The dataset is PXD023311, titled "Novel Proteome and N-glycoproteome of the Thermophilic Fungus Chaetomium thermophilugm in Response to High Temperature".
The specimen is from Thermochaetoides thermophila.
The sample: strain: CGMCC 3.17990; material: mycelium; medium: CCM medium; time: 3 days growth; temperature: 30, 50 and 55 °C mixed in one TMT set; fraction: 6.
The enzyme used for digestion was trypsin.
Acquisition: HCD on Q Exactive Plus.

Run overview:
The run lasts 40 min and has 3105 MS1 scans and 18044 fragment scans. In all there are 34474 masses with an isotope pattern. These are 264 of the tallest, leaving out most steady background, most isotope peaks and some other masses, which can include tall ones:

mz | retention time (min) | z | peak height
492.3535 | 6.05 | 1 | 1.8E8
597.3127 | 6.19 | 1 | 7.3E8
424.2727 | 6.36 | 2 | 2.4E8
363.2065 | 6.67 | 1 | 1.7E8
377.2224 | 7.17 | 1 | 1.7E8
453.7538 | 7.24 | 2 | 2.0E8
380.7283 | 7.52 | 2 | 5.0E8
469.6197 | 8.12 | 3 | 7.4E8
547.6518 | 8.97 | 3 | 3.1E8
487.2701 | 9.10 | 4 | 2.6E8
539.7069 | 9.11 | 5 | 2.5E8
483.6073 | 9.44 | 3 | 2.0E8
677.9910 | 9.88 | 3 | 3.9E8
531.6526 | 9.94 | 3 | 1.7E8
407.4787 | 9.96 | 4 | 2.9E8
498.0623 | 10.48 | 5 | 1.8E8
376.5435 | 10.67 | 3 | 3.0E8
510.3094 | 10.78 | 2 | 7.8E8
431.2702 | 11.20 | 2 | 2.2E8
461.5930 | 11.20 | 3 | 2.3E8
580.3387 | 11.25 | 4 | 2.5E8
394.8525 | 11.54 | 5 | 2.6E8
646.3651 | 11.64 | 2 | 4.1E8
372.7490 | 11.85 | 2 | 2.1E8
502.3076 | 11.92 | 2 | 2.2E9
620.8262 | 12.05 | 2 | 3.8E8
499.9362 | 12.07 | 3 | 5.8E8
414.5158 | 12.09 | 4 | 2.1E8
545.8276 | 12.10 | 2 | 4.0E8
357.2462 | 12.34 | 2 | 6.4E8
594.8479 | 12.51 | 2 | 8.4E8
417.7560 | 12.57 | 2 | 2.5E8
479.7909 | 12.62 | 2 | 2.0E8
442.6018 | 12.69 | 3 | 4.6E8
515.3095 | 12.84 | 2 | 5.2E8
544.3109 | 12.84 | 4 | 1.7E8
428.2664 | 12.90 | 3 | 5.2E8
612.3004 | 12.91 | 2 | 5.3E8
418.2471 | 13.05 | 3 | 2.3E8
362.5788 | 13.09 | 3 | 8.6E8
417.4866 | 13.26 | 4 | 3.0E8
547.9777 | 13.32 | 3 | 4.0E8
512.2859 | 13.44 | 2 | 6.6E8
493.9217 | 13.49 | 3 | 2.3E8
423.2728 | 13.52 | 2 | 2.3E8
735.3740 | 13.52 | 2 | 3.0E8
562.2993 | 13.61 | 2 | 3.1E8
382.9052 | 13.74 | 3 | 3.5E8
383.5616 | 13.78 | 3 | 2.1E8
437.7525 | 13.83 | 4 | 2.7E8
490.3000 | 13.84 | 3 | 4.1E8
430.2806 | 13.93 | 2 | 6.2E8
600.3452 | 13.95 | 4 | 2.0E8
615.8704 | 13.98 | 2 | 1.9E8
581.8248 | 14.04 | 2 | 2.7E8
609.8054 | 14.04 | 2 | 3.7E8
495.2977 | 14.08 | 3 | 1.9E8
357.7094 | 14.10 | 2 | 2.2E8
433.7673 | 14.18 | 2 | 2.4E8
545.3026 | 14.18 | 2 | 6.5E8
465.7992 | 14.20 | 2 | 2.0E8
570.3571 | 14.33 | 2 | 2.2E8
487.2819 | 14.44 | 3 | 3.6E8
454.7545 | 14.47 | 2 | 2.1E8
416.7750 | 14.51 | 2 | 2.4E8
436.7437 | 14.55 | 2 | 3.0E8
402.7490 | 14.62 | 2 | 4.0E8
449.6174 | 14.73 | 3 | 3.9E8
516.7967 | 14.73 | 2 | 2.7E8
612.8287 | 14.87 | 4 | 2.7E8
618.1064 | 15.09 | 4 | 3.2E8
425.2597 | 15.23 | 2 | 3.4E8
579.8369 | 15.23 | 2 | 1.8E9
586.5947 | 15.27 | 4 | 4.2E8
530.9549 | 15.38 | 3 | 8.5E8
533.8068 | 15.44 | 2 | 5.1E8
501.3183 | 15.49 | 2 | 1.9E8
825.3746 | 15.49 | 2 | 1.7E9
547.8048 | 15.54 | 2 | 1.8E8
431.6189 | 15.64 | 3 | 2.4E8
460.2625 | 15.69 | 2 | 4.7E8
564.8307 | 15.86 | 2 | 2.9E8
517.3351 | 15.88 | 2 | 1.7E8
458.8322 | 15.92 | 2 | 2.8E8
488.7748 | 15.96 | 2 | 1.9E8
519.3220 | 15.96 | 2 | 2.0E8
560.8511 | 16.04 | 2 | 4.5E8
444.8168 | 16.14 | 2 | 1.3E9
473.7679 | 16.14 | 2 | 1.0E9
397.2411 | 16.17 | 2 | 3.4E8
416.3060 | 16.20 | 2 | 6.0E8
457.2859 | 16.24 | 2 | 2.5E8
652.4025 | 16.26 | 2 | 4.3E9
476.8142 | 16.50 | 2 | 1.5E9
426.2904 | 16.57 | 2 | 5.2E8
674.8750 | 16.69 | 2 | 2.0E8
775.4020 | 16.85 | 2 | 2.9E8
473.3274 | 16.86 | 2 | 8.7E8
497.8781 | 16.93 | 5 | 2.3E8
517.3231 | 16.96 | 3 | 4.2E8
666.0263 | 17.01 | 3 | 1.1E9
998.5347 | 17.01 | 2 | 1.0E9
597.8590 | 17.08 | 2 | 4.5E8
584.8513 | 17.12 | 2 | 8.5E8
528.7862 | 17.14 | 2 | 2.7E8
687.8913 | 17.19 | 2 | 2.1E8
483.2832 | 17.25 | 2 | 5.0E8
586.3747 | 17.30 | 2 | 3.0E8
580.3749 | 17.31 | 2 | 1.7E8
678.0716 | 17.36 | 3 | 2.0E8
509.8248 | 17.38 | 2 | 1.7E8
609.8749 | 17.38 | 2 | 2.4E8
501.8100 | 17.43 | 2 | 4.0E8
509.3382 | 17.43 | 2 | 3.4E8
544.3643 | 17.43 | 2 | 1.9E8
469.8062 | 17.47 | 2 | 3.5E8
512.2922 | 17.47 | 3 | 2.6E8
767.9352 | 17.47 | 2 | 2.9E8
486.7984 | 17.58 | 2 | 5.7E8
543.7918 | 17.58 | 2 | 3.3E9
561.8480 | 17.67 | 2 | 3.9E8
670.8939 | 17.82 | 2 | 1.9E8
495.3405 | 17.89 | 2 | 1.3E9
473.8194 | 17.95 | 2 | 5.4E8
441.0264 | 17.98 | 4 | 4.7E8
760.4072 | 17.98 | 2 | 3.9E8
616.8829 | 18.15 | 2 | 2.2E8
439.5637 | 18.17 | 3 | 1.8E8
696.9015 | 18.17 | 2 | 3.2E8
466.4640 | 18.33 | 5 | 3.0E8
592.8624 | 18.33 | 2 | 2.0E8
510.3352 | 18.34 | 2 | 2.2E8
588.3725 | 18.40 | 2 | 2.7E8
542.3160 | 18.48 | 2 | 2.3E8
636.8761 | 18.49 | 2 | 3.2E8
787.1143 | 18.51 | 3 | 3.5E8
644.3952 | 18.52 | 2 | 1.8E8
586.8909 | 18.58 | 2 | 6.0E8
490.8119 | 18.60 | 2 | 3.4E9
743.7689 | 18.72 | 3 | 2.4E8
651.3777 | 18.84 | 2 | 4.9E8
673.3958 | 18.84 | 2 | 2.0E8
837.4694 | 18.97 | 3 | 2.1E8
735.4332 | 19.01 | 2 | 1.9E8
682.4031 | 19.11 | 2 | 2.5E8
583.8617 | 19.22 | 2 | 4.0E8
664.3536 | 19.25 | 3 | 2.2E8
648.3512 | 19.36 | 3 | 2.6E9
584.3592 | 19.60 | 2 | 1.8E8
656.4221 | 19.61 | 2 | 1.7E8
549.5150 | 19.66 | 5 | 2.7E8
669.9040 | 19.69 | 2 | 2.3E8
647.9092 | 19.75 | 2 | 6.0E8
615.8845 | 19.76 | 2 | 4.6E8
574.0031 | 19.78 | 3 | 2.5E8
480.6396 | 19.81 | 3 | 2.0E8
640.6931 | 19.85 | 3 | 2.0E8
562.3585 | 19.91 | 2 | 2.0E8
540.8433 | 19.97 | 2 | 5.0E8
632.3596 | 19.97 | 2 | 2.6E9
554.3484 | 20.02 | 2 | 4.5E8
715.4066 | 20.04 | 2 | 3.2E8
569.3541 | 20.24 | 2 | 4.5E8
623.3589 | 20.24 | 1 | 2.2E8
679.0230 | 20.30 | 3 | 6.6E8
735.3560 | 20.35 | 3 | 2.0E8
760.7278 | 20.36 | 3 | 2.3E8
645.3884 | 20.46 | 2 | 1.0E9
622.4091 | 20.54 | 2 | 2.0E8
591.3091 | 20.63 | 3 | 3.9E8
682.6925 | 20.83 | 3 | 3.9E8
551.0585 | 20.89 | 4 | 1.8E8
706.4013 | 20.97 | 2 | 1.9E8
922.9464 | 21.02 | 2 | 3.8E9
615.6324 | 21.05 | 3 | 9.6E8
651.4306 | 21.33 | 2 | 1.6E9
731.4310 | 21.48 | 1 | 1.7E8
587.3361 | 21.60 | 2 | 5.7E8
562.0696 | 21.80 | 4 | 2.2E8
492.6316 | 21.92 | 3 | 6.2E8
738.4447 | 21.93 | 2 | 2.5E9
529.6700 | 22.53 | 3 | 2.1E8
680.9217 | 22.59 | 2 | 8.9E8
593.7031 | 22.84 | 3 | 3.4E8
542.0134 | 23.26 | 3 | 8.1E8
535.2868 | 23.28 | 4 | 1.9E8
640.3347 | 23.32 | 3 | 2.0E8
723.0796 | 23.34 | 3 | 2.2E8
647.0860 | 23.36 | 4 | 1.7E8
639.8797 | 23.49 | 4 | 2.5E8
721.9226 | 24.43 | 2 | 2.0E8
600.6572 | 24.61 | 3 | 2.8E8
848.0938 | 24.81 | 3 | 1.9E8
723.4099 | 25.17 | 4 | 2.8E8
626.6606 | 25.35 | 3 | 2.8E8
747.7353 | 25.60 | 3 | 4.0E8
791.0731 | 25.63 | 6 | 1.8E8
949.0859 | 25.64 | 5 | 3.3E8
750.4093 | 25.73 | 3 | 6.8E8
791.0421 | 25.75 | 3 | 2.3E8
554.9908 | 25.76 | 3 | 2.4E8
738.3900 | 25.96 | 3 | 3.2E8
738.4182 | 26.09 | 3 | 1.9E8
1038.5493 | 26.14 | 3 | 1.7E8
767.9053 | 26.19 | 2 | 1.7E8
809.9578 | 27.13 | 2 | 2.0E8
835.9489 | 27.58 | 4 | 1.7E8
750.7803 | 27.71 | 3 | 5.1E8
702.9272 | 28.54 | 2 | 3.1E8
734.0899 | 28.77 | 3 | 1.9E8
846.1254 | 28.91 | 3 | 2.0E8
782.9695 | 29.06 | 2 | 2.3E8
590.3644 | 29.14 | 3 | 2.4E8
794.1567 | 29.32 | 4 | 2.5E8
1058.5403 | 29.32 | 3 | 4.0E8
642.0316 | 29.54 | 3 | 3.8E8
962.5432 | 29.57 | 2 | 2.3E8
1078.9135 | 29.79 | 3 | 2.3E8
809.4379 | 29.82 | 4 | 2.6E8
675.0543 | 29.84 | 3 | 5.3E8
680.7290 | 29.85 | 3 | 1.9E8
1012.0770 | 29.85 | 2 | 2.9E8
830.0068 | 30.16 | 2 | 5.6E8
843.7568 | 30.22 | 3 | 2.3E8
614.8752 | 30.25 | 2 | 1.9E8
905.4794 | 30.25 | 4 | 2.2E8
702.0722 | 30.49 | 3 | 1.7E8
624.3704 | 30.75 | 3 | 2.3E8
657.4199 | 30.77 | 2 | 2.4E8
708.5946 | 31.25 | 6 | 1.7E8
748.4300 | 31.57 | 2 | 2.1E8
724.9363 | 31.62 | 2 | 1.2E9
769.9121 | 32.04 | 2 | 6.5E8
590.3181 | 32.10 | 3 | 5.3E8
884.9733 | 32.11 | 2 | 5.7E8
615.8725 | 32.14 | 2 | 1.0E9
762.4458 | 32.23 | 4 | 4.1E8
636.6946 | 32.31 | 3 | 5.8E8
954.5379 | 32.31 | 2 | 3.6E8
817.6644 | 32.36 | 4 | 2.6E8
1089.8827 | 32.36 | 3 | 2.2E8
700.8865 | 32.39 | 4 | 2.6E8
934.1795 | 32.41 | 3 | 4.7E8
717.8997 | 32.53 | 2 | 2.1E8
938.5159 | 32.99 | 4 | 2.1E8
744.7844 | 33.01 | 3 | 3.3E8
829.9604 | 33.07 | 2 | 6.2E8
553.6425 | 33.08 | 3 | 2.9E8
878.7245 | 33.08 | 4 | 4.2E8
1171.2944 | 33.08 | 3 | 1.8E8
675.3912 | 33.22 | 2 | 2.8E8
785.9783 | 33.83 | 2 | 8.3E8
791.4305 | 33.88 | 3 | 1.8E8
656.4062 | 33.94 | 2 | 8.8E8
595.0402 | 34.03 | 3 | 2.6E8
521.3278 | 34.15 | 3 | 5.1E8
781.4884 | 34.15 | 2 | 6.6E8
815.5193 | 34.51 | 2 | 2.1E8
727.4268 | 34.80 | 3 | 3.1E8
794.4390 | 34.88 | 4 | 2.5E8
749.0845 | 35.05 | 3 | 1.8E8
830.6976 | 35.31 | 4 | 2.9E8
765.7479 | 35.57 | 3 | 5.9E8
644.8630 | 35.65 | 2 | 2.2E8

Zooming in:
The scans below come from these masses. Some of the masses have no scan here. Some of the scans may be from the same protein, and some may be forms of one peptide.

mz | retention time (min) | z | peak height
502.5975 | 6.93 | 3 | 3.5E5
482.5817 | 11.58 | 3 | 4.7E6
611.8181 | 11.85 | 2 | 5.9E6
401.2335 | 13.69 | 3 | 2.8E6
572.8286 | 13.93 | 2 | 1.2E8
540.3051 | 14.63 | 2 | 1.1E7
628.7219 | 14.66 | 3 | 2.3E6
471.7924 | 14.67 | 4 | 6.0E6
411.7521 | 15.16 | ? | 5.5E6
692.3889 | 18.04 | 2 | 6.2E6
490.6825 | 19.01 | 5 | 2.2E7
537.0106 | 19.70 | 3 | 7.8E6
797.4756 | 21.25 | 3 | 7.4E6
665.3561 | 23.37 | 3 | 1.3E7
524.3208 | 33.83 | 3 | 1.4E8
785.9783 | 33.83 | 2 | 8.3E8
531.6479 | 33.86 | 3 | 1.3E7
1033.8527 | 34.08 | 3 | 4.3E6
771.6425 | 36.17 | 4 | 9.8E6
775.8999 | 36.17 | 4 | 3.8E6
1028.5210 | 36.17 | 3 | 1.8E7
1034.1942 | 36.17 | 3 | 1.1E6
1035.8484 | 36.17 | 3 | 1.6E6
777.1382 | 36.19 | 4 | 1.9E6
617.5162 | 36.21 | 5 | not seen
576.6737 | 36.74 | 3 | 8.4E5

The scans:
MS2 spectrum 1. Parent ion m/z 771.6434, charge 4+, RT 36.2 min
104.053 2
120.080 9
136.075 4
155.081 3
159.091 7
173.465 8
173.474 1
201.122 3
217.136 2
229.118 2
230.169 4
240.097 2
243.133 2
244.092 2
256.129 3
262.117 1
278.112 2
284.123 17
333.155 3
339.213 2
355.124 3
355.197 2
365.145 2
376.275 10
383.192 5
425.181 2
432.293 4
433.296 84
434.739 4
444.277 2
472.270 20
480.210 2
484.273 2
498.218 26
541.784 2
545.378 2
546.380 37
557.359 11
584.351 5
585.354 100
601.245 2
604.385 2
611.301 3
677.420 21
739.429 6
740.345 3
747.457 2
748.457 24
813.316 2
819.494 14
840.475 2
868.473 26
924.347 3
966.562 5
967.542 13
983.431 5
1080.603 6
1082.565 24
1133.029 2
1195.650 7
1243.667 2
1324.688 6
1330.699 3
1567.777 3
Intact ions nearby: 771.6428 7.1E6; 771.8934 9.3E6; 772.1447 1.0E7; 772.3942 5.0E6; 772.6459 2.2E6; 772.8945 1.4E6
What each peak is: y1 = 376.28, y2 = 433.30, y3 = 546.38, y4 = 677.42, y4++ = 339.21, y5 = 748.46, y6 = 819.49, y7 = 966.56, y8 = 1080.60, y9 = 1243.67, y10 = 1330.70, b4 = 472.27, b5 = 585.35, b7 = 739.43, b8 = 868.47, b9 = 967.54, b10 = 1082.57, b11 = 1195.65, b12 = 1324.69, b14 = 1567.78, a4 = 444.28, a5 = 557.36, a8 = 840.48, int(PG) = 155.08, int(EV-CO) = 201.12, int(EV) = 229.12, int(LE) = 243.13, int(QD) = 244.09, int(NF) = 262.12, int(YN) = 278.11, int(PGE) = 284.12, int(NFA) = 333.16, int(SYN) = 365.15, int(PGEV) = 383.19, int(YNF) = 425.18, int(PGEVD) = 498.22, int(PGEVDL) = 611.30, immonium M = 104.05, immonium F = 120.08, immonium Y = 136.08, immonium W = 159.09, whole tag = 230.17
Candidate sequences:
1. [TMT6plex]-GGGALPGEVDLEQDWSYNFAAMLGK[TMT6plex] (confidence 99%)
Protein: Citrate synthase (CTHT_0010810, G0S0Q0, Chaetomium thermophilum)

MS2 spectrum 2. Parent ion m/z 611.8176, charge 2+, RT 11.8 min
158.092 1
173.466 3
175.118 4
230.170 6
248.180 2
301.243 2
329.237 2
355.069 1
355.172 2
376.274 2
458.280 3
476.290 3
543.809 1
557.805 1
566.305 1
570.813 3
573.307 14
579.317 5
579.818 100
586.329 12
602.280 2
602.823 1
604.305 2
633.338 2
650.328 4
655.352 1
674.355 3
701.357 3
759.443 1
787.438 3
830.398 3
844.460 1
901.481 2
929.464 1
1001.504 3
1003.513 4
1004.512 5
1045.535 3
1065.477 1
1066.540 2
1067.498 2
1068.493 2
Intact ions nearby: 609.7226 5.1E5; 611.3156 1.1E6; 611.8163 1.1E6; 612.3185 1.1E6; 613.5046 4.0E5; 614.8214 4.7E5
What each peak is: y1 = 175.12, y6 = 650.33, b1 = 329.24, b2 = 458.28, b3 = 573.31, b4 = 674.36, b5 = 787.44, b6 = 844.46, b7 = 901.48, y1-NH3 = 158.09, y6-CH4SO = 586.33, y7-CH4SO = 701.36, y8-CH4SO = 830.40, a1 = 301.24, a5 = 759.44, precursor-CH4SO++ = 579.82, whole tag = 230.17
Candidate sequences:
1. [TMT6plex]-VEN[Deamidated]TIGGM[Oxidation]R (confidence 99%)
Protein: Citrate synthase (CTHT_0010810, G0S0Q0, Chaetomium thermophilum)

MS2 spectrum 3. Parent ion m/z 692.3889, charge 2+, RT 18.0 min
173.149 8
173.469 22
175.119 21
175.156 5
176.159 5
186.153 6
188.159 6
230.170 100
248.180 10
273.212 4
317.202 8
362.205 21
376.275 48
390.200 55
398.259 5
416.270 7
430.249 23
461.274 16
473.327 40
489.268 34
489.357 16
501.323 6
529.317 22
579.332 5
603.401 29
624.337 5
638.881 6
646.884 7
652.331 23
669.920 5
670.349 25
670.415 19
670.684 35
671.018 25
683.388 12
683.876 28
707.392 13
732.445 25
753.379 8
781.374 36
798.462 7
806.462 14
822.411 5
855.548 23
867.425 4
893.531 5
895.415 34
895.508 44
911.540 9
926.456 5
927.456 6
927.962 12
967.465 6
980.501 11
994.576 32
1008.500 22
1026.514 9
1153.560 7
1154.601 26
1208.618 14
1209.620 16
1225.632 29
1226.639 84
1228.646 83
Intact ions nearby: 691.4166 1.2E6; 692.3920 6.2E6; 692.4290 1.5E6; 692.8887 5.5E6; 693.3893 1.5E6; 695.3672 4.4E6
What each peak is: y1 = 376.28, y2 = 489.36, y3 = 603.40, y4 = 732.45, y5 = 895.51, y6 = 994.58, b1 = 390.20, b2 = 489.27, b3 = 652.33, b4 = 781.37, b5 = 895.42, b6 = 1008.50, a1 = 362.21, a2 = 461.27, a3 = 624.34, a4 = 753.38, a5 = 867.43, a6 = 980.50, precursor-H2O++ = 683.39, precursor-NH3++ = 683.88, whole tag = 230.17
Candidate sequences:
1. [TMT6plex]-C[Carbamidomethyl]VYENLK[TMT6plex] (confidence 99%)
Protein: NADH-ubiquinone oxidoreductase (CTHT_0010950, G0S0R3, Chaetomium thermophilum)

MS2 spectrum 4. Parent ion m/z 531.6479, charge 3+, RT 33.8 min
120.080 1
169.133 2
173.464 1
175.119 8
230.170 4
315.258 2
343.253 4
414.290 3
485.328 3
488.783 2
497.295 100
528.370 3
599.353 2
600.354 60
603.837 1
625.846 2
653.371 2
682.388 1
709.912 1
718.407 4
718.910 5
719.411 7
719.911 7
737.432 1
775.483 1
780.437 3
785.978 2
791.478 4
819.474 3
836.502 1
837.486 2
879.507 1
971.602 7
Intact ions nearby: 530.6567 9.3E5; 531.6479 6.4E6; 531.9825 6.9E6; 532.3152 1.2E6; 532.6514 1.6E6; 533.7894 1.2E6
What each peak is: y1 = 175.12, y6 = 775.48, y8 = 971.60, y11++ = 625.85, b1 = 343.25, b2 = 414.29, b3 = 485.33, a1 = 315.26, immonium F = 120.08, whole tag = 230.17
Candidate sequences:
1. [TMT6plex]-IAADPVFQLVLR with a sodium ion in place of a proton (+21.982 Da); the site is not settled (confidence 40%)
2. other (confidence 60%)
Protein: Citrate synthase (CTHT_0010810, G0S0Q0, Chaetomium thermophilum), if the peptide is right

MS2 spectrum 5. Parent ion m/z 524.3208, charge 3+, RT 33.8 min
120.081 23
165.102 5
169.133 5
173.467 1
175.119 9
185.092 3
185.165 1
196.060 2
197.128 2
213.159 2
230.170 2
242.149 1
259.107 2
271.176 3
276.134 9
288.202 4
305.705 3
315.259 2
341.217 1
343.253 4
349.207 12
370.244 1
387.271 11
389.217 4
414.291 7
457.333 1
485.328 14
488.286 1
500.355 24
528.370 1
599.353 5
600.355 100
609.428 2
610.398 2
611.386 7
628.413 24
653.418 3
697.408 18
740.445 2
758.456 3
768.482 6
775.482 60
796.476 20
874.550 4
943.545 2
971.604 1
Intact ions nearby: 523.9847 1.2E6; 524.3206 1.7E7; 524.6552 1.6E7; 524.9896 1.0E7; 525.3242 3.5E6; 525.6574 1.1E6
What each peak is: y1 = 175.12, y2 = 288.20, y3 = 387.27, y4 = 500.36, y5 = 628.41, y6 = 775.48, y7 = 874.55, y8 = 971.60, b1 = 343.25, b2 = 414.29, b3 = 485.33, b4 = 600.36, b5 = 697.41, b6 = 796.48, b7 = 943.55, y2-NH3 = 271.18, y3-NH3 = 370.24, y5-NH3 = 611.39, y6-NH3 = 758.46, a1 = 315.26, a3 = 457.33, a6 = 768.48, int(PV-CO) = 169.13, int(LV-CO) = 185.17, int(PV) = 197.13, int(LV) = 213.16, int(QL) = 242.15, int(FQ) = 276.13, int(QLV) = 341.22, int(FQL) = 389.22, int(VFQL) = 488.29, immonium F = 120.08, whole tag = 230.17
Candidate sequences:
1. [TMT6plex]-IAADPVFQLVLR (confidence 99%)
Protein: Citrate synthase (CTHT_0010810, G0S0Q0, Chaetomium thermophilum)

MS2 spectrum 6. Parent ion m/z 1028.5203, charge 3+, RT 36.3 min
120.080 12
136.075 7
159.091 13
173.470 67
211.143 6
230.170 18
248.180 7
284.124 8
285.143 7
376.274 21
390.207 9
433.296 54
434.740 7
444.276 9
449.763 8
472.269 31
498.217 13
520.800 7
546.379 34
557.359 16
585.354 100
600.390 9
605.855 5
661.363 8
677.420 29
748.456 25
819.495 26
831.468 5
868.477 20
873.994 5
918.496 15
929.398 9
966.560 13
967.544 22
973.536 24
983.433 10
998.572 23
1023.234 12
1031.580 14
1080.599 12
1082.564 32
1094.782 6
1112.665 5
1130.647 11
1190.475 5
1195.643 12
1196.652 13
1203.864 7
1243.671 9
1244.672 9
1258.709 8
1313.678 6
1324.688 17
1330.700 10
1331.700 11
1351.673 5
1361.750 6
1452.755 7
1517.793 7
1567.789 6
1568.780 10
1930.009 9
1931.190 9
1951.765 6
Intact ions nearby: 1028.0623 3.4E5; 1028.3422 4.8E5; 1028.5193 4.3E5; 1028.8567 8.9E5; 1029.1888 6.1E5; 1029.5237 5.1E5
Same neutral mass as scan 1, at another charge and at about the same time. The peaks in common include that scan's y3, y4, y5, y6, y7, y8, y9 and y10.
What each peak is: y1 = 376.27, y2 = 433.30, y3 = 546.38, y4 = 677.42, y5 = 748.46, y6 = 819.50, y7 = 966.56, y8 = 1080.60, y9 = 1243.67, y10 = 1330.70, b4 = 472.27, b5 = 585.35, b8 = 868.48, b9 = 967.54, b10 = 1082.56, b11 = 1195.64, b12 = 1324.69, b13 = 1452.76, b14 = 1567.79, y10-NH3 = 1313.68, a4 = 444.28, a5 = 557.36, int(LP) = 211.14, int(PGE) = 284.12, int(PGEVD) = 498.22, immonium F = 120.08, immonium Y = 136.08, immonium W = 159.09, whole tag = 230.17, b11 isotope = 1196.65, y9 isotope = 1244.67, y10 isotope = 1331.70, b14 isotope = 1568.78
Candidate sequences:
1. [TMT6plex]-GGGALPGEVDLEQDWSYNFAAMLGK[TMT6plex] (confidence 99%)
Protein: Citrate synthase (CTHT_0010810, G0S0Q0, Chaetomium thermophilum)

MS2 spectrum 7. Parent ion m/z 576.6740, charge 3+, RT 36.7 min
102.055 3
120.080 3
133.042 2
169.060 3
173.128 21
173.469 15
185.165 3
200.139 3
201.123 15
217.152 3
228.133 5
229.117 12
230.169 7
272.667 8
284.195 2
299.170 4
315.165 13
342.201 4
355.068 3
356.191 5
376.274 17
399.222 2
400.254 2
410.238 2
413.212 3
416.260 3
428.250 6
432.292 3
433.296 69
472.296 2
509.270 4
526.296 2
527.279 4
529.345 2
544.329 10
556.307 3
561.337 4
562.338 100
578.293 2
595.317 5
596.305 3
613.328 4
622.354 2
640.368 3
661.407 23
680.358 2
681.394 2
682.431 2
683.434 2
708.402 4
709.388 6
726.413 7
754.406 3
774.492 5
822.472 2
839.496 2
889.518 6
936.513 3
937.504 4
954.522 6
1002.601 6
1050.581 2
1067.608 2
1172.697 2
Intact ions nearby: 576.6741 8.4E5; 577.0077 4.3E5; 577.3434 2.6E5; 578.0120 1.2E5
What each peak is: y1 = 376.27, y2 = 433.30, y2++ = 217.15, y3 = 562.34, y4 = 661.41, y5 = 774.49, y6 = 889.52, y7 = 1002.60, y9 = 1172.70, b2 = 201.12, b3 = 315.17, b4 = 428.25, b5 = 556.31, b6 = 613.33, b7 = 726.41, b8 = 839.50, b9 = 954.52, b10 = 1067.61, y3-H2O = 544.33, y3-H2O++ = 272.67, b4-H2O = 410.24, b6-H2O = 595.32, b6-NH3 = 596.31, b7-H2O = 708.40, b7-NH3 = 709.39, b8-NH3 = 822.47, b9-H2O = 936.51, b9-NH3 = 937.50, b10-NH3 = 1050.58, a2 = 173.13, a4 = 400.25, int(IN-CO) = 200.14, int(IN) = 228.13, int(LD) = 229.12, int(GIL) = 284.20, int(LQG) = 299.17, int(ILD) = 342.20, int(NLQ) = 356.19, int(GILD) = 399.22, int(NLQG) = 413.21, immonium E = 102.06, whole tag = 230.17
Candidate sequences:
1. SINLQGILDLVEGK[TMT6plex] (confidence 99%)
Protein: Citrate synthase (CTHT_0010810, G0S0Q0, Chaetomium thermophilum)

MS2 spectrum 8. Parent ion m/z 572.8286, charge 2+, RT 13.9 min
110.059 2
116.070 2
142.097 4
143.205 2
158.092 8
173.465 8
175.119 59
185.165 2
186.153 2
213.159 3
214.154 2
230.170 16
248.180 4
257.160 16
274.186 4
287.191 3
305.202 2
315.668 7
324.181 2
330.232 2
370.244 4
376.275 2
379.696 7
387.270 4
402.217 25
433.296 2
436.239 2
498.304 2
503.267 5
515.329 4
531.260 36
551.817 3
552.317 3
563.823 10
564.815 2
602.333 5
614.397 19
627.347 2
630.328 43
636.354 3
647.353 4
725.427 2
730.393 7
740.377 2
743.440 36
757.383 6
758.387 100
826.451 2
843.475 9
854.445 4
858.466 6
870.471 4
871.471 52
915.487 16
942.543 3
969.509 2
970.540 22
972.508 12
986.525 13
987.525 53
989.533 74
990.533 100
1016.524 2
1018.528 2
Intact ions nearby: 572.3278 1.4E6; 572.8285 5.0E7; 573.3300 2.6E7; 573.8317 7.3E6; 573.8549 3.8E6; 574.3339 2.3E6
What each peak is: y1 = 175.12, y2 = 274.19, y3 = 387.27, y4 = 515.33, y5 = 614.40, y6 = 743.44, y7 = 858.47, b1 = 287.19, b2 = 402.22, b3 = 531.26, b4 = 630.33, b5 = 758.39, b6 = 871.47, b7 = 970.54, y1-NH3 = 158.09, y2-NH3 = 257.16, y3-NH3 = 370.24, y4-NH3 = 498.30, y6-H2O = 725.43, b5-H2O = 740.38, b6-NH3 = 854.45, a3 = 503.27, a4 = 602.33, a5 = 730.39, a6 = 843.48, a7 = 942.54, precursor-H2O++ = 563.82, int(IV-CO) = 185.17, int(IV) = 213.16, whole tag = 230.17
Candidate sequences:
1. [TMT6plex]-GDEVQIVR (confidence 99%)
Protein: 60S ribosomal protein L26-like protein (CTHT_0007360, G0RYN9, Chaetomium thermophilum)

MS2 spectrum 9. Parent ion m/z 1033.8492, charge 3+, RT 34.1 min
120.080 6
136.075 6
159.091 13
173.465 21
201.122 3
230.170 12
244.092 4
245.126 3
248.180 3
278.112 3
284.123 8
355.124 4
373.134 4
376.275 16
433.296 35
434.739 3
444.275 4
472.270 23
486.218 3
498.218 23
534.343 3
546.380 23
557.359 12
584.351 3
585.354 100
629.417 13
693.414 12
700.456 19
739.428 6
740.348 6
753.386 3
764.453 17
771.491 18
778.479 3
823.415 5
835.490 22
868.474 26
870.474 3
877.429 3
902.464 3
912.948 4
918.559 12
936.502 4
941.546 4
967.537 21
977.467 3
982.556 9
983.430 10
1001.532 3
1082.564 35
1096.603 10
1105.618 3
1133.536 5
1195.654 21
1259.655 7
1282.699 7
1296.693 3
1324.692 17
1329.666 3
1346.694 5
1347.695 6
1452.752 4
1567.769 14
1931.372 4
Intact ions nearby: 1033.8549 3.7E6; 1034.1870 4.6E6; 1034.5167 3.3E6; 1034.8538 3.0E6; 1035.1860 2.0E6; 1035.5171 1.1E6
Compared with scan 1, the neutral mass is about 15.98 Da heavier. Recurring here: that scan's b9, b10, b11, b12, b14, y1, y2 and y3. Moved by the same mass: scan 1's y4 to 693.41, y5 to 764.45, y6 to 835.49, y7 to 982.56, y8 to 1096.60.
What each peak is: y1 = 376.28, y2 = 433.30, y3 = 546.38, y4 = 693.41, y5 = 764.45, y6 = 835.49, y7 = 982.56, y8 = 1096.60, y9 = 1259.66, y10 = 1346.69, b4 = 472.27, b5 = 585.35, b7 = 739.43, b8 = 868.47, b9 = 967.54, b10 = 1082.56, b11 = 1195.65, b12 = 1324.69, b13 = 1452.75, b14 = 1567.77, y4-CH4SO = 629.42, y5-CH4SO = 700.46, y6-CH4SO = 771.49, y7-CH4SO = 918.56, y10-CH4SO = 1282.70, y10-NH3 = 1329.67, a4 = 444.28, a5 = 557.36, a12 = 1296.69, int(QD) = 244.09, int(YN) = 278.11, int(PGE) = 284.12, int(EQD-H2O) = 355.12, int(EQD) = 373.13, int(DLEQ) = 486.22, int(PGEVD) = 498.22, immonium F = 120.08, immonium Y = 136.08, immonium W = 159.09, whole tag = 230.17, y10 isotope = 1347.70
Candidate sequences:
1. [TMT6plex]-GGGALPGEVDLEQDWSYNFAAM[Oxidation]LGK[TMT6plex] (confidence 99%)
Protein: Citrate synthase (CTHT_0010810, G0S0Q0, Chaetomium thermophilum)

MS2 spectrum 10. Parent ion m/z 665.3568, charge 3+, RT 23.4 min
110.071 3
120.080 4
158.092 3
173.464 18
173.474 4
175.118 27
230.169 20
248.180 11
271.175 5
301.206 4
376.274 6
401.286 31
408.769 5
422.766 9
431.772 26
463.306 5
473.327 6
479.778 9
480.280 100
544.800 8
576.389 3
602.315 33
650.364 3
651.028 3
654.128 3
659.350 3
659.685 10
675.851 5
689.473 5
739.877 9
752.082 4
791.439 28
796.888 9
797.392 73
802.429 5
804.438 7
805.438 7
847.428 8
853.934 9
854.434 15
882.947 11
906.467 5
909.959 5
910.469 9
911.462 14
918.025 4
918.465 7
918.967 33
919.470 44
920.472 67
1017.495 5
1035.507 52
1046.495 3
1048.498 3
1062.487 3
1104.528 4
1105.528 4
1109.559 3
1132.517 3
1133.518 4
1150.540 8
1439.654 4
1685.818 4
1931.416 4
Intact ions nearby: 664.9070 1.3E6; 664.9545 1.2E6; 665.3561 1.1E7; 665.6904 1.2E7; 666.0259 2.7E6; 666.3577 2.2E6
What each peak is: y1 = 175.12, y3 = 401.29, y6 = 791.44, y7 = 906.47, y8 = 1035.51, y9 = 1150.54, y12++ = 847.43, b1 = 301.21, b4++ = 422.77, b5++ = 480.28, b6++ = 544.80, b7++ = 602.32, b8++ = 675.85, b9++ = 739.88, b10++ = 797.39, b11++ = 853.93, b12++ = 910.47, y1-NH3 = 158.09, y2-NH3 = 271.18, y8-H2O = 1017.50, y9-H2O = 1132.52, y9-NH3 = 1133.52, precursor-H2O+++ = 659.35, precursor-NH3+++ = 659.69, immonium F = 120.08, whole tag = 230.17, b11++ isotope = 854.43
Candidate sequences:
1. [TMT6plex]-AGK[TMT6plex]EN[Deamidated]EDFQDLLR (confidence 99%)
Protein: Citrate synthase (CTHT_0010810, G0S0Q0, Chaetomium thermophilum)

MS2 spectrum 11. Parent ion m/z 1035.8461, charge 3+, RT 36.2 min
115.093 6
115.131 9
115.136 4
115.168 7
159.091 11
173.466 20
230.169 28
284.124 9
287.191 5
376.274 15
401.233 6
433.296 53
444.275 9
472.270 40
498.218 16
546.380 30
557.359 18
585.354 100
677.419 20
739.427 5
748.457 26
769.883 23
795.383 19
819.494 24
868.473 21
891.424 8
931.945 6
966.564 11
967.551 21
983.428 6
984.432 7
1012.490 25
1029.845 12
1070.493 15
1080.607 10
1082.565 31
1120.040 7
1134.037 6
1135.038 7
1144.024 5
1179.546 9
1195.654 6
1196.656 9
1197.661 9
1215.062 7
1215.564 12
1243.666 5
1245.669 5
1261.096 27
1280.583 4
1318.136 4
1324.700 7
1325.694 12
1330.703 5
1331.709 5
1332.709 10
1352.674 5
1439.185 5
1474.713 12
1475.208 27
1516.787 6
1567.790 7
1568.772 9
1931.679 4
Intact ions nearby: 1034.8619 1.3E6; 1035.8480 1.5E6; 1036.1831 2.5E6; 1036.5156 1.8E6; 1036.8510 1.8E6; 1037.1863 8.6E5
Against scan 1, the neutral mass is about 21.97 Da heavier. Shared peaks include scan 1's y3, y4, y5, y6, y7, y8, y9 and y10.
What each peak is: y1 = 376.27, y2 = 433.30, y3 = 546.38, y4 = 677.42, y5 = 748.46, y6 = 819.49, y7 = 966.56, y8 = 1080.61, y9 = 1243.67, y10 = 1330.70, y11 = 1516.79, y13++ = 891.42, y15++ = 1012.49, y20++ = 1261.10, b1 = 287.19, b3 = 401.23, b4 = 472.27, b5 = 585.35, b7 = 739.43, b8 = 868.47, b10 = 1082.57, b11 = 1195.65, b12 = 1324.70, a4 = 444.28, a5 = 557.36, precursor-H2O+++ = 1029.85, int(PGE) = 284.12, int(PGEVD) = 498.22, immonium W = 159.09, whole tag = 230.17, b11 isotope = 1196.66, b11 2nd isotope = 1197.66, y10 isotope = 1331.71
Candidate sequences:
1. [TMT6plex]-GGGALPGEVDLEQDWSYNFAAMLGK[TMT6plex] with a sodium ion in place of a proton (+21.982 Da); the site is not settled (confidence 90%)
Protein: Citrate synthase (CTHT_0010810, G0S0Q0, Chaetomium thermophilum)

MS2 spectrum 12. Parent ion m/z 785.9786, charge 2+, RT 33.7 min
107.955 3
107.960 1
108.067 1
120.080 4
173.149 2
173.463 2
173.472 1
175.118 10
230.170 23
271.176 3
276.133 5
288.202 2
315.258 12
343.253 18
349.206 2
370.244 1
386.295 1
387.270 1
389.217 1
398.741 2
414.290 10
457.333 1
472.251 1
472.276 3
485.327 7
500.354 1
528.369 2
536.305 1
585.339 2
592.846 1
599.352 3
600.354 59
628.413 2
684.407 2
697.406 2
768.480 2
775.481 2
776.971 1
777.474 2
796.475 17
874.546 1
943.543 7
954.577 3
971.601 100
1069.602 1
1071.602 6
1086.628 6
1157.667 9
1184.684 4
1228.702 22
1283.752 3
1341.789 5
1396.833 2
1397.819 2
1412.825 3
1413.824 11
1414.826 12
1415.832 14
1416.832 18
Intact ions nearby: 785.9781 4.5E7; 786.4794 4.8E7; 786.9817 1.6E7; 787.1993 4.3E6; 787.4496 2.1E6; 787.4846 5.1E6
Same neutral mass as scan 5, at another charge and at about the same time. Shared peaks include that scan's y1, y2, y3, y4, y5, y6, y7 and y8.
What each peak is: y1 = 175.12, y2 = 288.20, y3 = 387.27, y4 = 500.35, y5 = 628.41, y6 = 775.48, y7 = 874.55, y8 = 971.60, y9 = 1086.63, y10 = 1157.67, y11 = 1228.70, b1 = 343.25, b2 = 414.29, b3 = 485.33, b4 = 600.35, b5 = 697.41, b6 = 796.48, b7 = 943.54, b8 = 1071.60, b9 = 1184.68, b10 = 1283.75, b11 = 1396.83, y2-NH3 = 271.18, y3-NH3 = 370.24, y8-NH3 = 954.58, y9-NH3 = 1069.60, a1 = 315.26, a2 = 386.30, a3 = 457.33, a6 = 768.48, precursor-H2O++ = 776.97, int(FQ) = 276.13, int(FQL) = 389.22, int(PVFQ) = 472.25, int(PVFQL) = 585.34, int(PVFQLV) = 684.41, immonium F = 120.08, whole tag = 230.17, precursor-H2O++ isotope = 777.47
Candidate sequences:
1. [TMT6plex]-IAADPVFQLVLR (confidence 99%)
Protein: Citrate synthase (CTHT_0010810, G0S0Q0, Chaetomium thermophilum)

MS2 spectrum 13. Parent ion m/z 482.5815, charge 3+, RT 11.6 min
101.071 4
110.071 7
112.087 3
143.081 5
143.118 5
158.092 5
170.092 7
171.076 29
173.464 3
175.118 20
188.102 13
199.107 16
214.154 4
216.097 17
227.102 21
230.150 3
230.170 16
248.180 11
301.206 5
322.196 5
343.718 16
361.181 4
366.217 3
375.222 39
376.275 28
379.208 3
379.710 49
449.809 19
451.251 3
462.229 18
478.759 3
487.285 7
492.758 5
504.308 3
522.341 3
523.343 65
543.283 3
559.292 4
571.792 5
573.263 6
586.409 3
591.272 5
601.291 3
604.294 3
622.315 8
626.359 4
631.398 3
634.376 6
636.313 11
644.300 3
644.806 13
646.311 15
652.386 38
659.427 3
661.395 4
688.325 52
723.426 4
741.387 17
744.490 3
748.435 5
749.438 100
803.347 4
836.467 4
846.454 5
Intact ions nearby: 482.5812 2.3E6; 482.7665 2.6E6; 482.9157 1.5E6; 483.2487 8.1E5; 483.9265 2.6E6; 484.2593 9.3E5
What each peak is: y1 = 175.12, y3 = 361.18, y4 = 462.23, y5 = 591.27, y6 = 688.33, y7 = 803.35, y9++ = 573.26, b1 = 301.21, b2 = 487.29, b3++ = 322.20, b4++ = 379.71, b6++ = 492.76, b7++ = 543.28, b8++ = 571.79, b9++ = 636.31, y1-NH3 = 158.09, b3-NH3 = 626.36, b4-NH3 = 741.39, immonium R-NH3 = 112.09, whole tag = 230.17
Candidate sequences:
1. [TMT6plex]-AWRDPETGER (confidence 99%)
Protein: Deoxyhypusine synthase (CTHT_0015690, G0S220, Chaetomium thermophilum)

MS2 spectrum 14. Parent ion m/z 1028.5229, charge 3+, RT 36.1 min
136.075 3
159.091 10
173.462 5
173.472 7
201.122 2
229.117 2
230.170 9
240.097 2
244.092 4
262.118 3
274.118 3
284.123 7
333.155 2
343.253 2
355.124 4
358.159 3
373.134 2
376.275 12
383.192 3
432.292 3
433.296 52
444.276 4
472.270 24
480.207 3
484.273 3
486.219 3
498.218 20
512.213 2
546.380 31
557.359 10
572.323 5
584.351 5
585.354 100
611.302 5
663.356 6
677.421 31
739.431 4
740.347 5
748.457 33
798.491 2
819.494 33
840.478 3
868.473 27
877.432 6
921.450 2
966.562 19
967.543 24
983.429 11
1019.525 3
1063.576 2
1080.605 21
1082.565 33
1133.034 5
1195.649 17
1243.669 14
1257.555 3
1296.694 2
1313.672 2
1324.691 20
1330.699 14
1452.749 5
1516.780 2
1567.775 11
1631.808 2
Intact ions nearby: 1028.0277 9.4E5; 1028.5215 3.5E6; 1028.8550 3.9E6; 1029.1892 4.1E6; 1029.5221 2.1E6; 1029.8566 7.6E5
Same neutral mass as scan 1, at another charge and at about the same time. The peaks in common include that scan's y3, y4, y5, y6, y7, y8, y9 and y10.
What each peak is: y1 = 376.28, y2 = 433.30, y3 = 546.38, y4 = 677.42, y5 = 748.46, y6 = 819.49, y7 = 966.56, y8 = 1080.61, y9 = 1243.67, y10 = 1330.70, y11 = 1516.78, y12 = 1631.81, b4 = 472.27, b5 = 585.35, b7 = 739.43, b8 = 868.47, b9 = 967.54, b10 = 1082.57, b11 = 1195.65, b12 = 1324.69, b13 = 1452.75, b14 = 1567.78, y8-NH3 = 1063.58, y10-NH3 = 1313.67, a4 = 444.28, a5 = 557.36, a8 = 840.48, a12 = 1296.69, int(EV-CO) = 201.12, int(EV) = 229.12, int(QD) = 244.09, int(NF) = 262.12, int(WS) = 274.12, int(PGE) = 284.12, int(NFA) = 333.16, int(EQD-H2O) = 355.12, int(DLE) = 358.16, int(EQD) = 373.13, int(PGEV) = 383.19, int(DLEQ) = 486.22, int(PGEVD) = 498.22, int(SYNF) = 512.21, int(PGEVDL) = 611.30, immonium Y = 136.08, immonium W = 159.09, whole tag = 230.17
Candidate sequences:
1. [TMT6plex]-GGGALPGEVDLEQDWSYNFAAMLGK[TMT6plex] (confidence 99%)
Protein: Citrate synthase (CTHT_0010810, G0S0Q0, Chaetomium thermophilum)

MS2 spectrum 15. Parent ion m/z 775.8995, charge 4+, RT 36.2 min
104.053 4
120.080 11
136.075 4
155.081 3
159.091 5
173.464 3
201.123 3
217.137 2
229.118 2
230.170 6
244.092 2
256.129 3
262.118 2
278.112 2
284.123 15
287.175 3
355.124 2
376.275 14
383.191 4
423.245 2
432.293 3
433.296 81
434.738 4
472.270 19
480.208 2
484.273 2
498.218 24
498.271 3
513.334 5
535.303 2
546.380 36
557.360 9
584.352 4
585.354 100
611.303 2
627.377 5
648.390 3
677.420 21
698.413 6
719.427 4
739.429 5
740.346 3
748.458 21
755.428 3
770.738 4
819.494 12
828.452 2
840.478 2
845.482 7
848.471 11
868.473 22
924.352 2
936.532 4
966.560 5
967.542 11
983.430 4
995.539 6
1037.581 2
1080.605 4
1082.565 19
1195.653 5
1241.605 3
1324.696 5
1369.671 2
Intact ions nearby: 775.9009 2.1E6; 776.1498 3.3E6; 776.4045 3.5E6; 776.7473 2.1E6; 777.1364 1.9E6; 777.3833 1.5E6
What each peak is: y1 = 376.28, y2 = 433.30, y3 = 546.38, y4 = 677.42, y5 = 748.46, y6 = 819.49, y7 = 966.56, y8 = 1080.61, b4 = 472.27, b5 = 585.35, b7 = 739.43, b8 = 868.47, b9 = 967.54, b10 = 1082.57, b11 = 1195.65, b12 = 1324.70, y23-H2O++ = 1369.67, a5 = 557.36, a8 = 840.48, int(PG) = 155.08, int(EV-CO) = 201.12, int(EV) = 229.12, int(QD) = 244.09, int(NF) = 262.12, int(YN) = 278.11, int(PGE) = 284.12, int(PGEV) = 383.19, int(PGEVD) = 498.22, int(PGEVDL) = 611.30, immonium M = 104.05, immonium F = 120.08, immonium Y = 136.08, immonium W = 159.09, whole tag = 230.17
Candidate sequences:
1. [TMT6plex]-GGGALPGEVDLEQDW[Oxidation]SYNFAAMLGK[TMT6plex] with an M+1 precursor (confidence 90%)
Protein: Citrate synthase (CTHT_0010810, G0S0Q0, Chaetomium thermophilum)

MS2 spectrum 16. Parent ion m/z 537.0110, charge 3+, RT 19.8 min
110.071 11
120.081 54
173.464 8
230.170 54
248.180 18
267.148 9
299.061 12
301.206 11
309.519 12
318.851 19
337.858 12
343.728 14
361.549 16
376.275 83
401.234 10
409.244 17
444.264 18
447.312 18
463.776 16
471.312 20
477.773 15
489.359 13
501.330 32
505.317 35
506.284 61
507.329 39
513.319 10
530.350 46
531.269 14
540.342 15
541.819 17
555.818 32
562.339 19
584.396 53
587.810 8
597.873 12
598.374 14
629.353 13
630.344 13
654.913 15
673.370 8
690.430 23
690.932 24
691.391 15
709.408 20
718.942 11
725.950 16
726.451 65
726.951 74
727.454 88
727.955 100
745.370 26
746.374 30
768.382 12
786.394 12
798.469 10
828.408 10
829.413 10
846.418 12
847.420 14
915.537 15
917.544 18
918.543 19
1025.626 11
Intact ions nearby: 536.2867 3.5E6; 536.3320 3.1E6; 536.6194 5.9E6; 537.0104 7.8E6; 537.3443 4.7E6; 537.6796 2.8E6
What each peak is: none made
Candidate sequences: no reliable match

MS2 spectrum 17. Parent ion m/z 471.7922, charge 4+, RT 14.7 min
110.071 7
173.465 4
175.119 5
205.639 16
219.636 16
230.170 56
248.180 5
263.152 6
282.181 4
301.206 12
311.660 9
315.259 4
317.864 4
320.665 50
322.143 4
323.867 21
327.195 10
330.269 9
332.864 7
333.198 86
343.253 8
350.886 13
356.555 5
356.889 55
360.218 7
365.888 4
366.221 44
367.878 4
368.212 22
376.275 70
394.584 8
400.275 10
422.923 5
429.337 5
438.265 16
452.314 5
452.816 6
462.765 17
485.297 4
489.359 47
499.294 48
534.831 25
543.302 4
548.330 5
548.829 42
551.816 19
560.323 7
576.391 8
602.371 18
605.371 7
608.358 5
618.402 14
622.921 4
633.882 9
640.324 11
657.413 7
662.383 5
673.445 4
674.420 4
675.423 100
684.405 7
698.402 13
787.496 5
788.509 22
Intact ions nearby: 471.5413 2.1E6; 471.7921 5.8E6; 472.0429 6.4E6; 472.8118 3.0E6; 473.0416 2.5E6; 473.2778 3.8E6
What each peak is: y1 = 376.28, y2 = 489.36, y3 = 618.40, y4 = 675.42, y5 = 788.51, y7++ = 622.92, b1 = 301.21, b2 = 438.27, b2++ = 219.64, b3++ = 263.15, b4 = 640.32, b4++ = 320.67, b5++ = 499.29, b5+++ = 333.20, b6++ = 548.83, b6+++ = 366.22, b7++ = 605.37, b8++ = 633.88, b8+++ = 422.92, b9++ = 698.40, y4-H2O = 657.41, b4-H2O++ = 311.66, int(SDK[TMT6plex]) = 560.32, immonium H = 110.07, whole tag = 230.17
Candidate sequences:
1. [TMT6plex]-AHSDK[TMT6plex]VIGELK[TMT6plex] (confidence 99%)
Protein: Citrate synthase (CTHT_0010810, G0S0Q0, Chaetomium thermophilum)

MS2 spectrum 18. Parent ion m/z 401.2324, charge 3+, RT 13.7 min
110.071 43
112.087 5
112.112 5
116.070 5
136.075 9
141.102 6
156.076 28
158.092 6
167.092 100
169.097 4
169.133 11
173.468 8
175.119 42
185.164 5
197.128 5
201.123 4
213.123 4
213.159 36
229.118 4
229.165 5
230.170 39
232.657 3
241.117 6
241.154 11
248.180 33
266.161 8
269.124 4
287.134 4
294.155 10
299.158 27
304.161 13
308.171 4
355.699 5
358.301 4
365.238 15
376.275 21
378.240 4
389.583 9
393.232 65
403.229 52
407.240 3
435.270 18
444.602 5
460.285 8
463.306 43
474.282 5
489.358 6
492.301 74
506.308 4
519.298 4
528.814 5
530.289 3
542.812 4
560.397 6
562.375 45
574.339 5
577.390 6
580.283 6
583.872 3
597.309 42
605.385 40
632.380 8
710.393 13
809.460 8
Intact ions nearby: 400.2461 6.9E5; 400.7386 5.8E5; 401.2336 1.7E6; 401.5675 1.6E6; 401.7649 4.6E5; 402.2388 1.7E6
What each peak is: y1 = 175.12, y2 = 304.16, y3 = 403.23, y4 = 597.31, y4++ = 299.16, y5 = 710.39, y5++ = 355.70, y6 = 809.46, b1 = 393.23, b2 = 492.30, b3 = 605.39, y1-NH3 = 158.09, y2-NH3 = 287.13, y4-NH3 = 580.28, a1 = 365.24, a3 = 577.39, int(VI-CO) = 185.16, int(VE-CO) = 201.12, int(VI) = 213.16, int(VE) = 229.12, int(H[Carbamidomethyl]V-CO) = 266.16, int(H[Carbamidomethyl]V) = 294.16, int(IH[Carbamidomethyl]) = 308.17, int(VIH[Carbamidomethyl]) = 407.24, int(VIH[Carbamidomethyl]V) = 506.31, immonium H = 110.07, immonium R-NH3 = 112.09, immonium Y = 136.08, whole tag = 230.17
Candidate sequences:
1. [TMT6plex]-YVIH[Carbamidomethyl]VER (confidence 90%)
Protein: 60S ribosomal protein L26-like protein (CTHT_0007360, G0RYN9, Chaetomium thermophilum)

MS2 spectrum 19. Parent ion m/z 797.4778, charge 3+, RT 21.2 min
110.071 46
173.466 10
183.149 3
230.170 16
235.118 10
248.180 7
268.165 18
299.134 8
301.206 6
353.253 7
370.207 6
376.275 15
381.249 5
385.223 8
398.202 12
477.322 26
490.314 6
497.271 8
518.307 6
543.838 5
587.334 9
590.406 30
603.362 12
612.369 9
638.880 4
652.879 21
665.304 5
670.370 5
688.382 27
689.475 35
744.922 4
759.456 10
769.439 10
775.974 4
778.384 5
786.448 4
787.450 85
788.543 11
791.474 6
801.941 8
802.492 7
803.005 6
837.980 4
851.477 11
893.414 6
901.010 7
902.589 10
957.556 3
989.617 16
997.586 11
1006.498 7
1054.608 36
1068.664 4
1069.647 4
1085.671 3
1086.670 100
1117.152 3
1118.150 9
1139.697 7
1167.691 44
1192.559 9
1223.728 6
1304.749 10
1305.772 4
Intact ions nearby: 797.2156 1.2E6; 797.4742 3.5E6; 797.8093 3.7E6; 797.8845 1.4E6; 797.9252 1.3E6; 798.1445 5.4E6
What each peak is: y1 = 376.28, y2 = 477.32, y3 = 590.41, y4 = 689.48, y5 = 788.54, y6 = 902.59, y7 = 989.62, y8 = 1086.67, y8++ = 543.84, y9 = 1223.73, y9++ = 612.37, y13++ = 802.49, b1 = 301.21, b4 = 587.33, b5 = 688.38, b6 = 787.45, b8 = 997.59, b9 = 1054.61, b10 = 1167.69, b11 = 1304.75, b11++ = 652.88, b13++ = 744.92, b14++ = 801.94, b15++ = 851.48, b16++ = 901.01, b17++ = 957.56, y8-H2O = 1068.66, y8-NH3 = 1069.65, y9-H2O++ = 603.36, b5-H2O = 670.37, b6-H2O = 769.44, a6 = 759.46, a10 = 1139.70, precursor-H2O+++ = 791.47, int(HP) = 235.12, int(PIG) = 268.17, int(PSN) = 299.13, int(PIGI) = 381.25, int(PSNV) = 398.20, int(PSNVV) = 497.27, int(PIGIH) = 518.31, immonium H = 110.07, whole tag = 230.17
Candidate sequences:
1. [TMT6plex]-ATGQTVPIGIHPSNVVITK[TMT6plex] (confidence 99%)
Protein: 60S ribosomal protein L26-like protein (CTHT_0007360, G0RYN9, Chaetomium thermophilum)

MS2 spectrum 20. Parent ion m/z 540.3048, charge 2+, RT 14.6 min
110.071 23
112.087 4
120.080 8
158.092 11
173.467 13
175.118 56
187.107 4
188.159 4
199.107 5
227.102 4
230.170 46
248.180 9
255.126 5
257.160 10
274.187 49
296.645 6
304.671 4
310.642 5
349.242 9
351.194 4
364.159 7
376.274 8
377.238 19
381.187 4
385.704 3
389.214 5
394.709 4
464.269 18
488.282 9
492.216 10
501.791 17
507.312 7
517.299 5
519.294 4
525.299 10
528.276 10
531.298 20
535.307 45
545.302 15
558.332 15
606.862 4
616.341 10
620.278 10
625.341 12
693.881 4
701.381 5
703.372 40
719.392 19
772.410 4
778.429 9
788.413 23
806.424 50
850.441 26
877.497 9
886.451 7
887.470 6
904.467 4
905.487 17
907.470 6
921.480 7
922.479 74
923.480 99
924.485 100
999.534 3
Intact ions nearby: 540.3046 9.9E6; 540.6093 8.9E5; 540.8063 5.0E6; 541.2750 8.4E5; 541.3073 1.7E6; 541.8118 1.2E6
What each peak is: y1 = 175.12, y2 = 274.19, y5 = 545.30, y6 = 616.34, y7 = 703.37, b1 = 377.24, b2 = 464.27, b3 = 535.31, b5 = 719.39, b6 = 806.42, b7 = 905.49, y1-NH3 = 158.09, y2-NH3 = 257.16, y5-NH3 = 528.28, b3-H2O = 517.30, b5-H2O = 701.38, b6-H2O = 788.41, a1 = 349.24, a3 = 507.31, a6 = 778.43, a7 = 877.50, precursor-H2O++ = 531.30, int(SV) = 187.11, immonium R-NH3 = 112.09, immonium F = 120.08, whole tag = 230.17
Candidate sequences:
1. [TMT6plex]-FSAPSSVR (confidence 99%)
Protein: 60S ribosomal protein L26-like protein (CTHT_0007360, G0RYN9, Chaetomium thermophilum)

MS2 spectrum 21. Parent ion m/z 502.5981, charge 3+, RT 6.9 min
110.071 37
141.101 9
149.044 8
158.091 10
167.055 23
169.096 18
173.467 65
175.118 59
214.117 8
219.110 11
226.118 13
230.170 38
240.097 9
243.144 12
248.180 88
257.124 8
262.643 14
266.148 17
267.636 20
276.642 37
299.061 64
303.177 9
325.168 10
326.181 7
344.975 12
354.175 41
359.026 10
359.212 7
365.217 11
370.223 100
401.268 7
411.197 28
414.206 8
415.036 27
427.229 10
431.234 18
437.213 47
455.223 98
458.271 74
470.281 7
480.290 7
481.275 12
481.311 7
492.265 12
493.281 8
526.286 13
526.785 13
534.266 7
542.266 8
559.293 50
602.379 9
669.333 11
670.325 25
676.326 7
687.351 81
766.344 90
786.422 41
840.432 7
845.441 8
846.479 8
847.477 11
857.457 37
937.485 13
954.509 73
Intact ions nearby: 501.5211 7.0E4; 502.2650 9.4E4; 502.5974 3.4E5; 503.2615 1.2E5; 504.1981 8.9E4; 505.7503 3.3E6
What each peak is: none made
Candidate sequences: unassigned

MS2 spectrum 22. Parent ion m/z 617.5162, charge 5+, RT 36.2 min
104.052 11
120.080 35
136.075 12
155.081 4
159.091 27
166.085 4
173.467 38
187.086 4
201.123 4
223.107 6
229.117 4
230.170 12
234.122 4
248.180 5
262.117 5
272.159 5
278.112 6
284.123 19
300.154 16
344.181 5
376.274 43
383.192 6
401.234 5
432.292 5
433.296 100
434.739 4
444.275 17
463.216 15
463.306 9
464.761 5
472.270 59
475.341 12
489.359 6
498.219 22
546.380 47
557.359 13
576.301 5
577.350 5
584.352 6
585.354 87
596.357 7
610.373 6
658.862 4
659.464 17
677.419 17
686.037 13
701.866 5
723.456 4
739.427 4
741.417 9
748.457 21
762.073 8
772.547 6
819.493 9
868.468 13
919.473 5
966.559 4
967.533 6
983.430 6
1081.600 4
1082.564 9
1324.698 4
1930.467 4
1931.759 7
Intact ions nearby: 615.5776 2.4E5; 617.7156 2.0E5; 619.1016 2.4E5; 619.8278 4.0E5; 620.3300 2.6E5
Same neutral mass as scan 1, in a different charge state and at about the same time. Recurring here: scan 1's b12, y1, y2, y3, y4, y5, y6 and y7.
What each peak is: y1 = 376.27, y2 = 433.30, y3 = 546.38, y4 = 677.42, y5 = 748.46, y6 = 819.49, y7 = 966.56, b3 = 401.23, b4 = 472.27, b5 = 585.35, b7 = 739.43, b8 = 868.47, b9 = 967.53, b10 = 1082.56, b12 = 1324.70, a4 = 444.28, a5 = 557.36, int(PG) = 155.08, int(EV-CO) = 201.12, int(EV) = 229.12, int(NF-CO) = 234.12, int(NF) = 262.12, int(YN) = 278.11, int(PGE) = 284.12, int(PGEV) = 383.19, int(PGEVD) = 498.22, immonium M = 104.05, immonium F = 120.08, immonium Y = 136.08, immonium W = 159.09, whole tag = 230.17
Candidate sequences:
1. [TMT6plex]-GGGALPGEVDLEQDWSYNFAAMLGK[TMT6plex] (confidence 99%)
Protein: Citrate synthase (CTHT_0010810, G0S0Q0, Chaetomium thermophilum)

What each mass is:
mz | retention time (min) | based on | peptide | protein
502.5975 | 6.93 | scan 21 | no label | -
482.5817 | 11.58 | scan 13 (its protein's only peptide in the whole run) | [TMT6plex]-AWRDPETGER | Deoxyhypusine synthase (G0S220) (rests on one peptide)
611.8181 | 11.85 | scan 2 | [TMT6plex]-VEN[Deamidated]TIGGM[Oxidation]R | Citrate synthase (G0S0Q0)
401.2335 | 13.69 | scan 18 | [TMT6plex]-YVIH[Carbamidomethyl]VER | 60S ribosomal protein L26-like protein (G0RYN9)
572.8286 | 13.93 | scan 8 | [TMT6plex]-GDEVQIVR | 60S ribosomal protein L26-like protein (G0RYN9)
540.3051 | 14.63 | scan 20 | [TMT6plex]-FSAPSSVR | 60S ribosomal protein L26-like protein (G0RYN9)
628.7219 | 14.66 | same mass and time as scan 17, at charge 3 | [TMT6plex]-AHSDK[TMT6plex]VIGELK[TMT6plex] | Citrate synthase (G0S0Q0)
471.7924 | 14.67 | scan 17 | [TMT6plex]-AHSDK[TMT6plex]VIGELK[TMT6plex] | Citrate synthase (G0S0Q0)
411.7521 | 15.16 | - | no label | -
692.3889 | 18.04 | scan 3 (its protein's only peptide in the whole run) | [TMT6plex]-C[Carbamidomethyl]VYENLK[TMT6plex] | NADH-ubiquinone oxidoreductase (G0S0R3) (rests on one peptide)
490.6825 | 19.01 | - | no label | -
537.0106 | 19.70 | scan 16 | no label | -
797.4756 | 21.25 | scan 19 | [TMT6plex]-ATGQTVPIGIHPSNVVITK[TMT6plex] | 60S ribosomal protein L26-like protein (G0RYN9)
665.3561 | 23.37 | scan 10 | [TMT6plex]-AGK[TMT6plex]EN[Deamidated]EDFQDLLR | Citrate synthase (G0S0Q0)
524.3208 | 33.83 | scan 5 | [TMT6plex]-IAADPVFQLVLR | Citrate synthase (G0S0Q0)
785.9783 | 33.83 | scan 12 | [TMT6plex]-IAADPVFQLVLR | Citrate synthase (G0S0Q0)
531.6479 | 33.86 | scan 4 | [TMT6plex]-IAADPVFQLVLR plus a sodium ion in place of a proton (+21.982 Da), site not determined (only a guess) | Citrate synthase (G0S0Q0), if the peptide is right
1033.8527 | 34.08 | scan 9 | [TMT6plex]-GGGALPGEVDLEQDWSYNFAAM[Oxidation]LGK[TMT6plex] | Citrate synthase (G0S0Q0)
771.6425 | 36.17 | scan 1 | [TMT6plex]-GGGALPGEVDLEQDWSYNFAAMLGK[TMT6plex] | Citrate synthase (G0S0Q0)
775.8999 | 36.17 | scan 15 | [TMT6plex]-GGGALPGEVDLEQDW[Oxidation]SYNFAAMLGK[TMT6plex] with an M+1 precursor | Citrate synthase (G0S0Q0)
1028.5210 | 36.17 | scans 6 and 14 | [TMT6plex]-GGGALPGEVDLEQDWSYNFAAMLGK[TMT6plex] | Citrate synthase (G0S0Q0)
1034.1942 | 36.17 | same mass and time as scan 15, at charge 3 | [TMT6plex]-GGGALPGEVDLEQDW[Oxidation]SYNFAAMLGK[TMT6plex] with an M+1 precursor | Citrate synthase (G0S0Q0)
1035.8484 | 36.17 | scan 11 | [TMT6plex]-GGGALPGEVDLEQDWSYNFAAMLGK[TMT6plex] and a sodium ion in place of a proton (+21.982 Da), position not fixed by the fragments | Citrate synthase (G0S0Q0)
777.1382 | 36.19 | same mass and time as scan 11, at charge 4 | [TMT6plex]-GGGALPGEVDLEQDWSYNFAAMLGK[TMT6plex] + a sodium ion in place of a proton (+21.982 Da) (site open) | Citrate synthase (G0S0Q0)
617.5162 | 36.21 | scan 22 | [TMT6plex]-GGGALPGEVDLEQDWSYNFAAMLGK[TMT6plex] | Citrate synthase (G0S0Q0)
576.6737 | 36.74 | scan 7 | SINLQGILDLVEGK[TMT6plex] | Citrate synthase (G0S0Q0)

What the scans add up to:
- Scans 1, 2, 5, 6, 7, 9, 10, 11, 12, 14, 15, 17 and 22: 6 peptides of Citrate synthase (CTHT_0010810, G0S0Q0, Chaetomium thermophilum). These scans cover residues 57-76, 226-263, 377-388 and 460-473 of its 473 residues. Scan 4 may belong here too.
- Scans 8, 18, 19 and 20: 4 peptides of 60S ribosomal protein L26-like protein (CTHT_0007360, G0RYN9, Chaetomium thermophilum). These scans cover residues 19-26, 52-59, 77-83 and 89-107 of its 138 residues.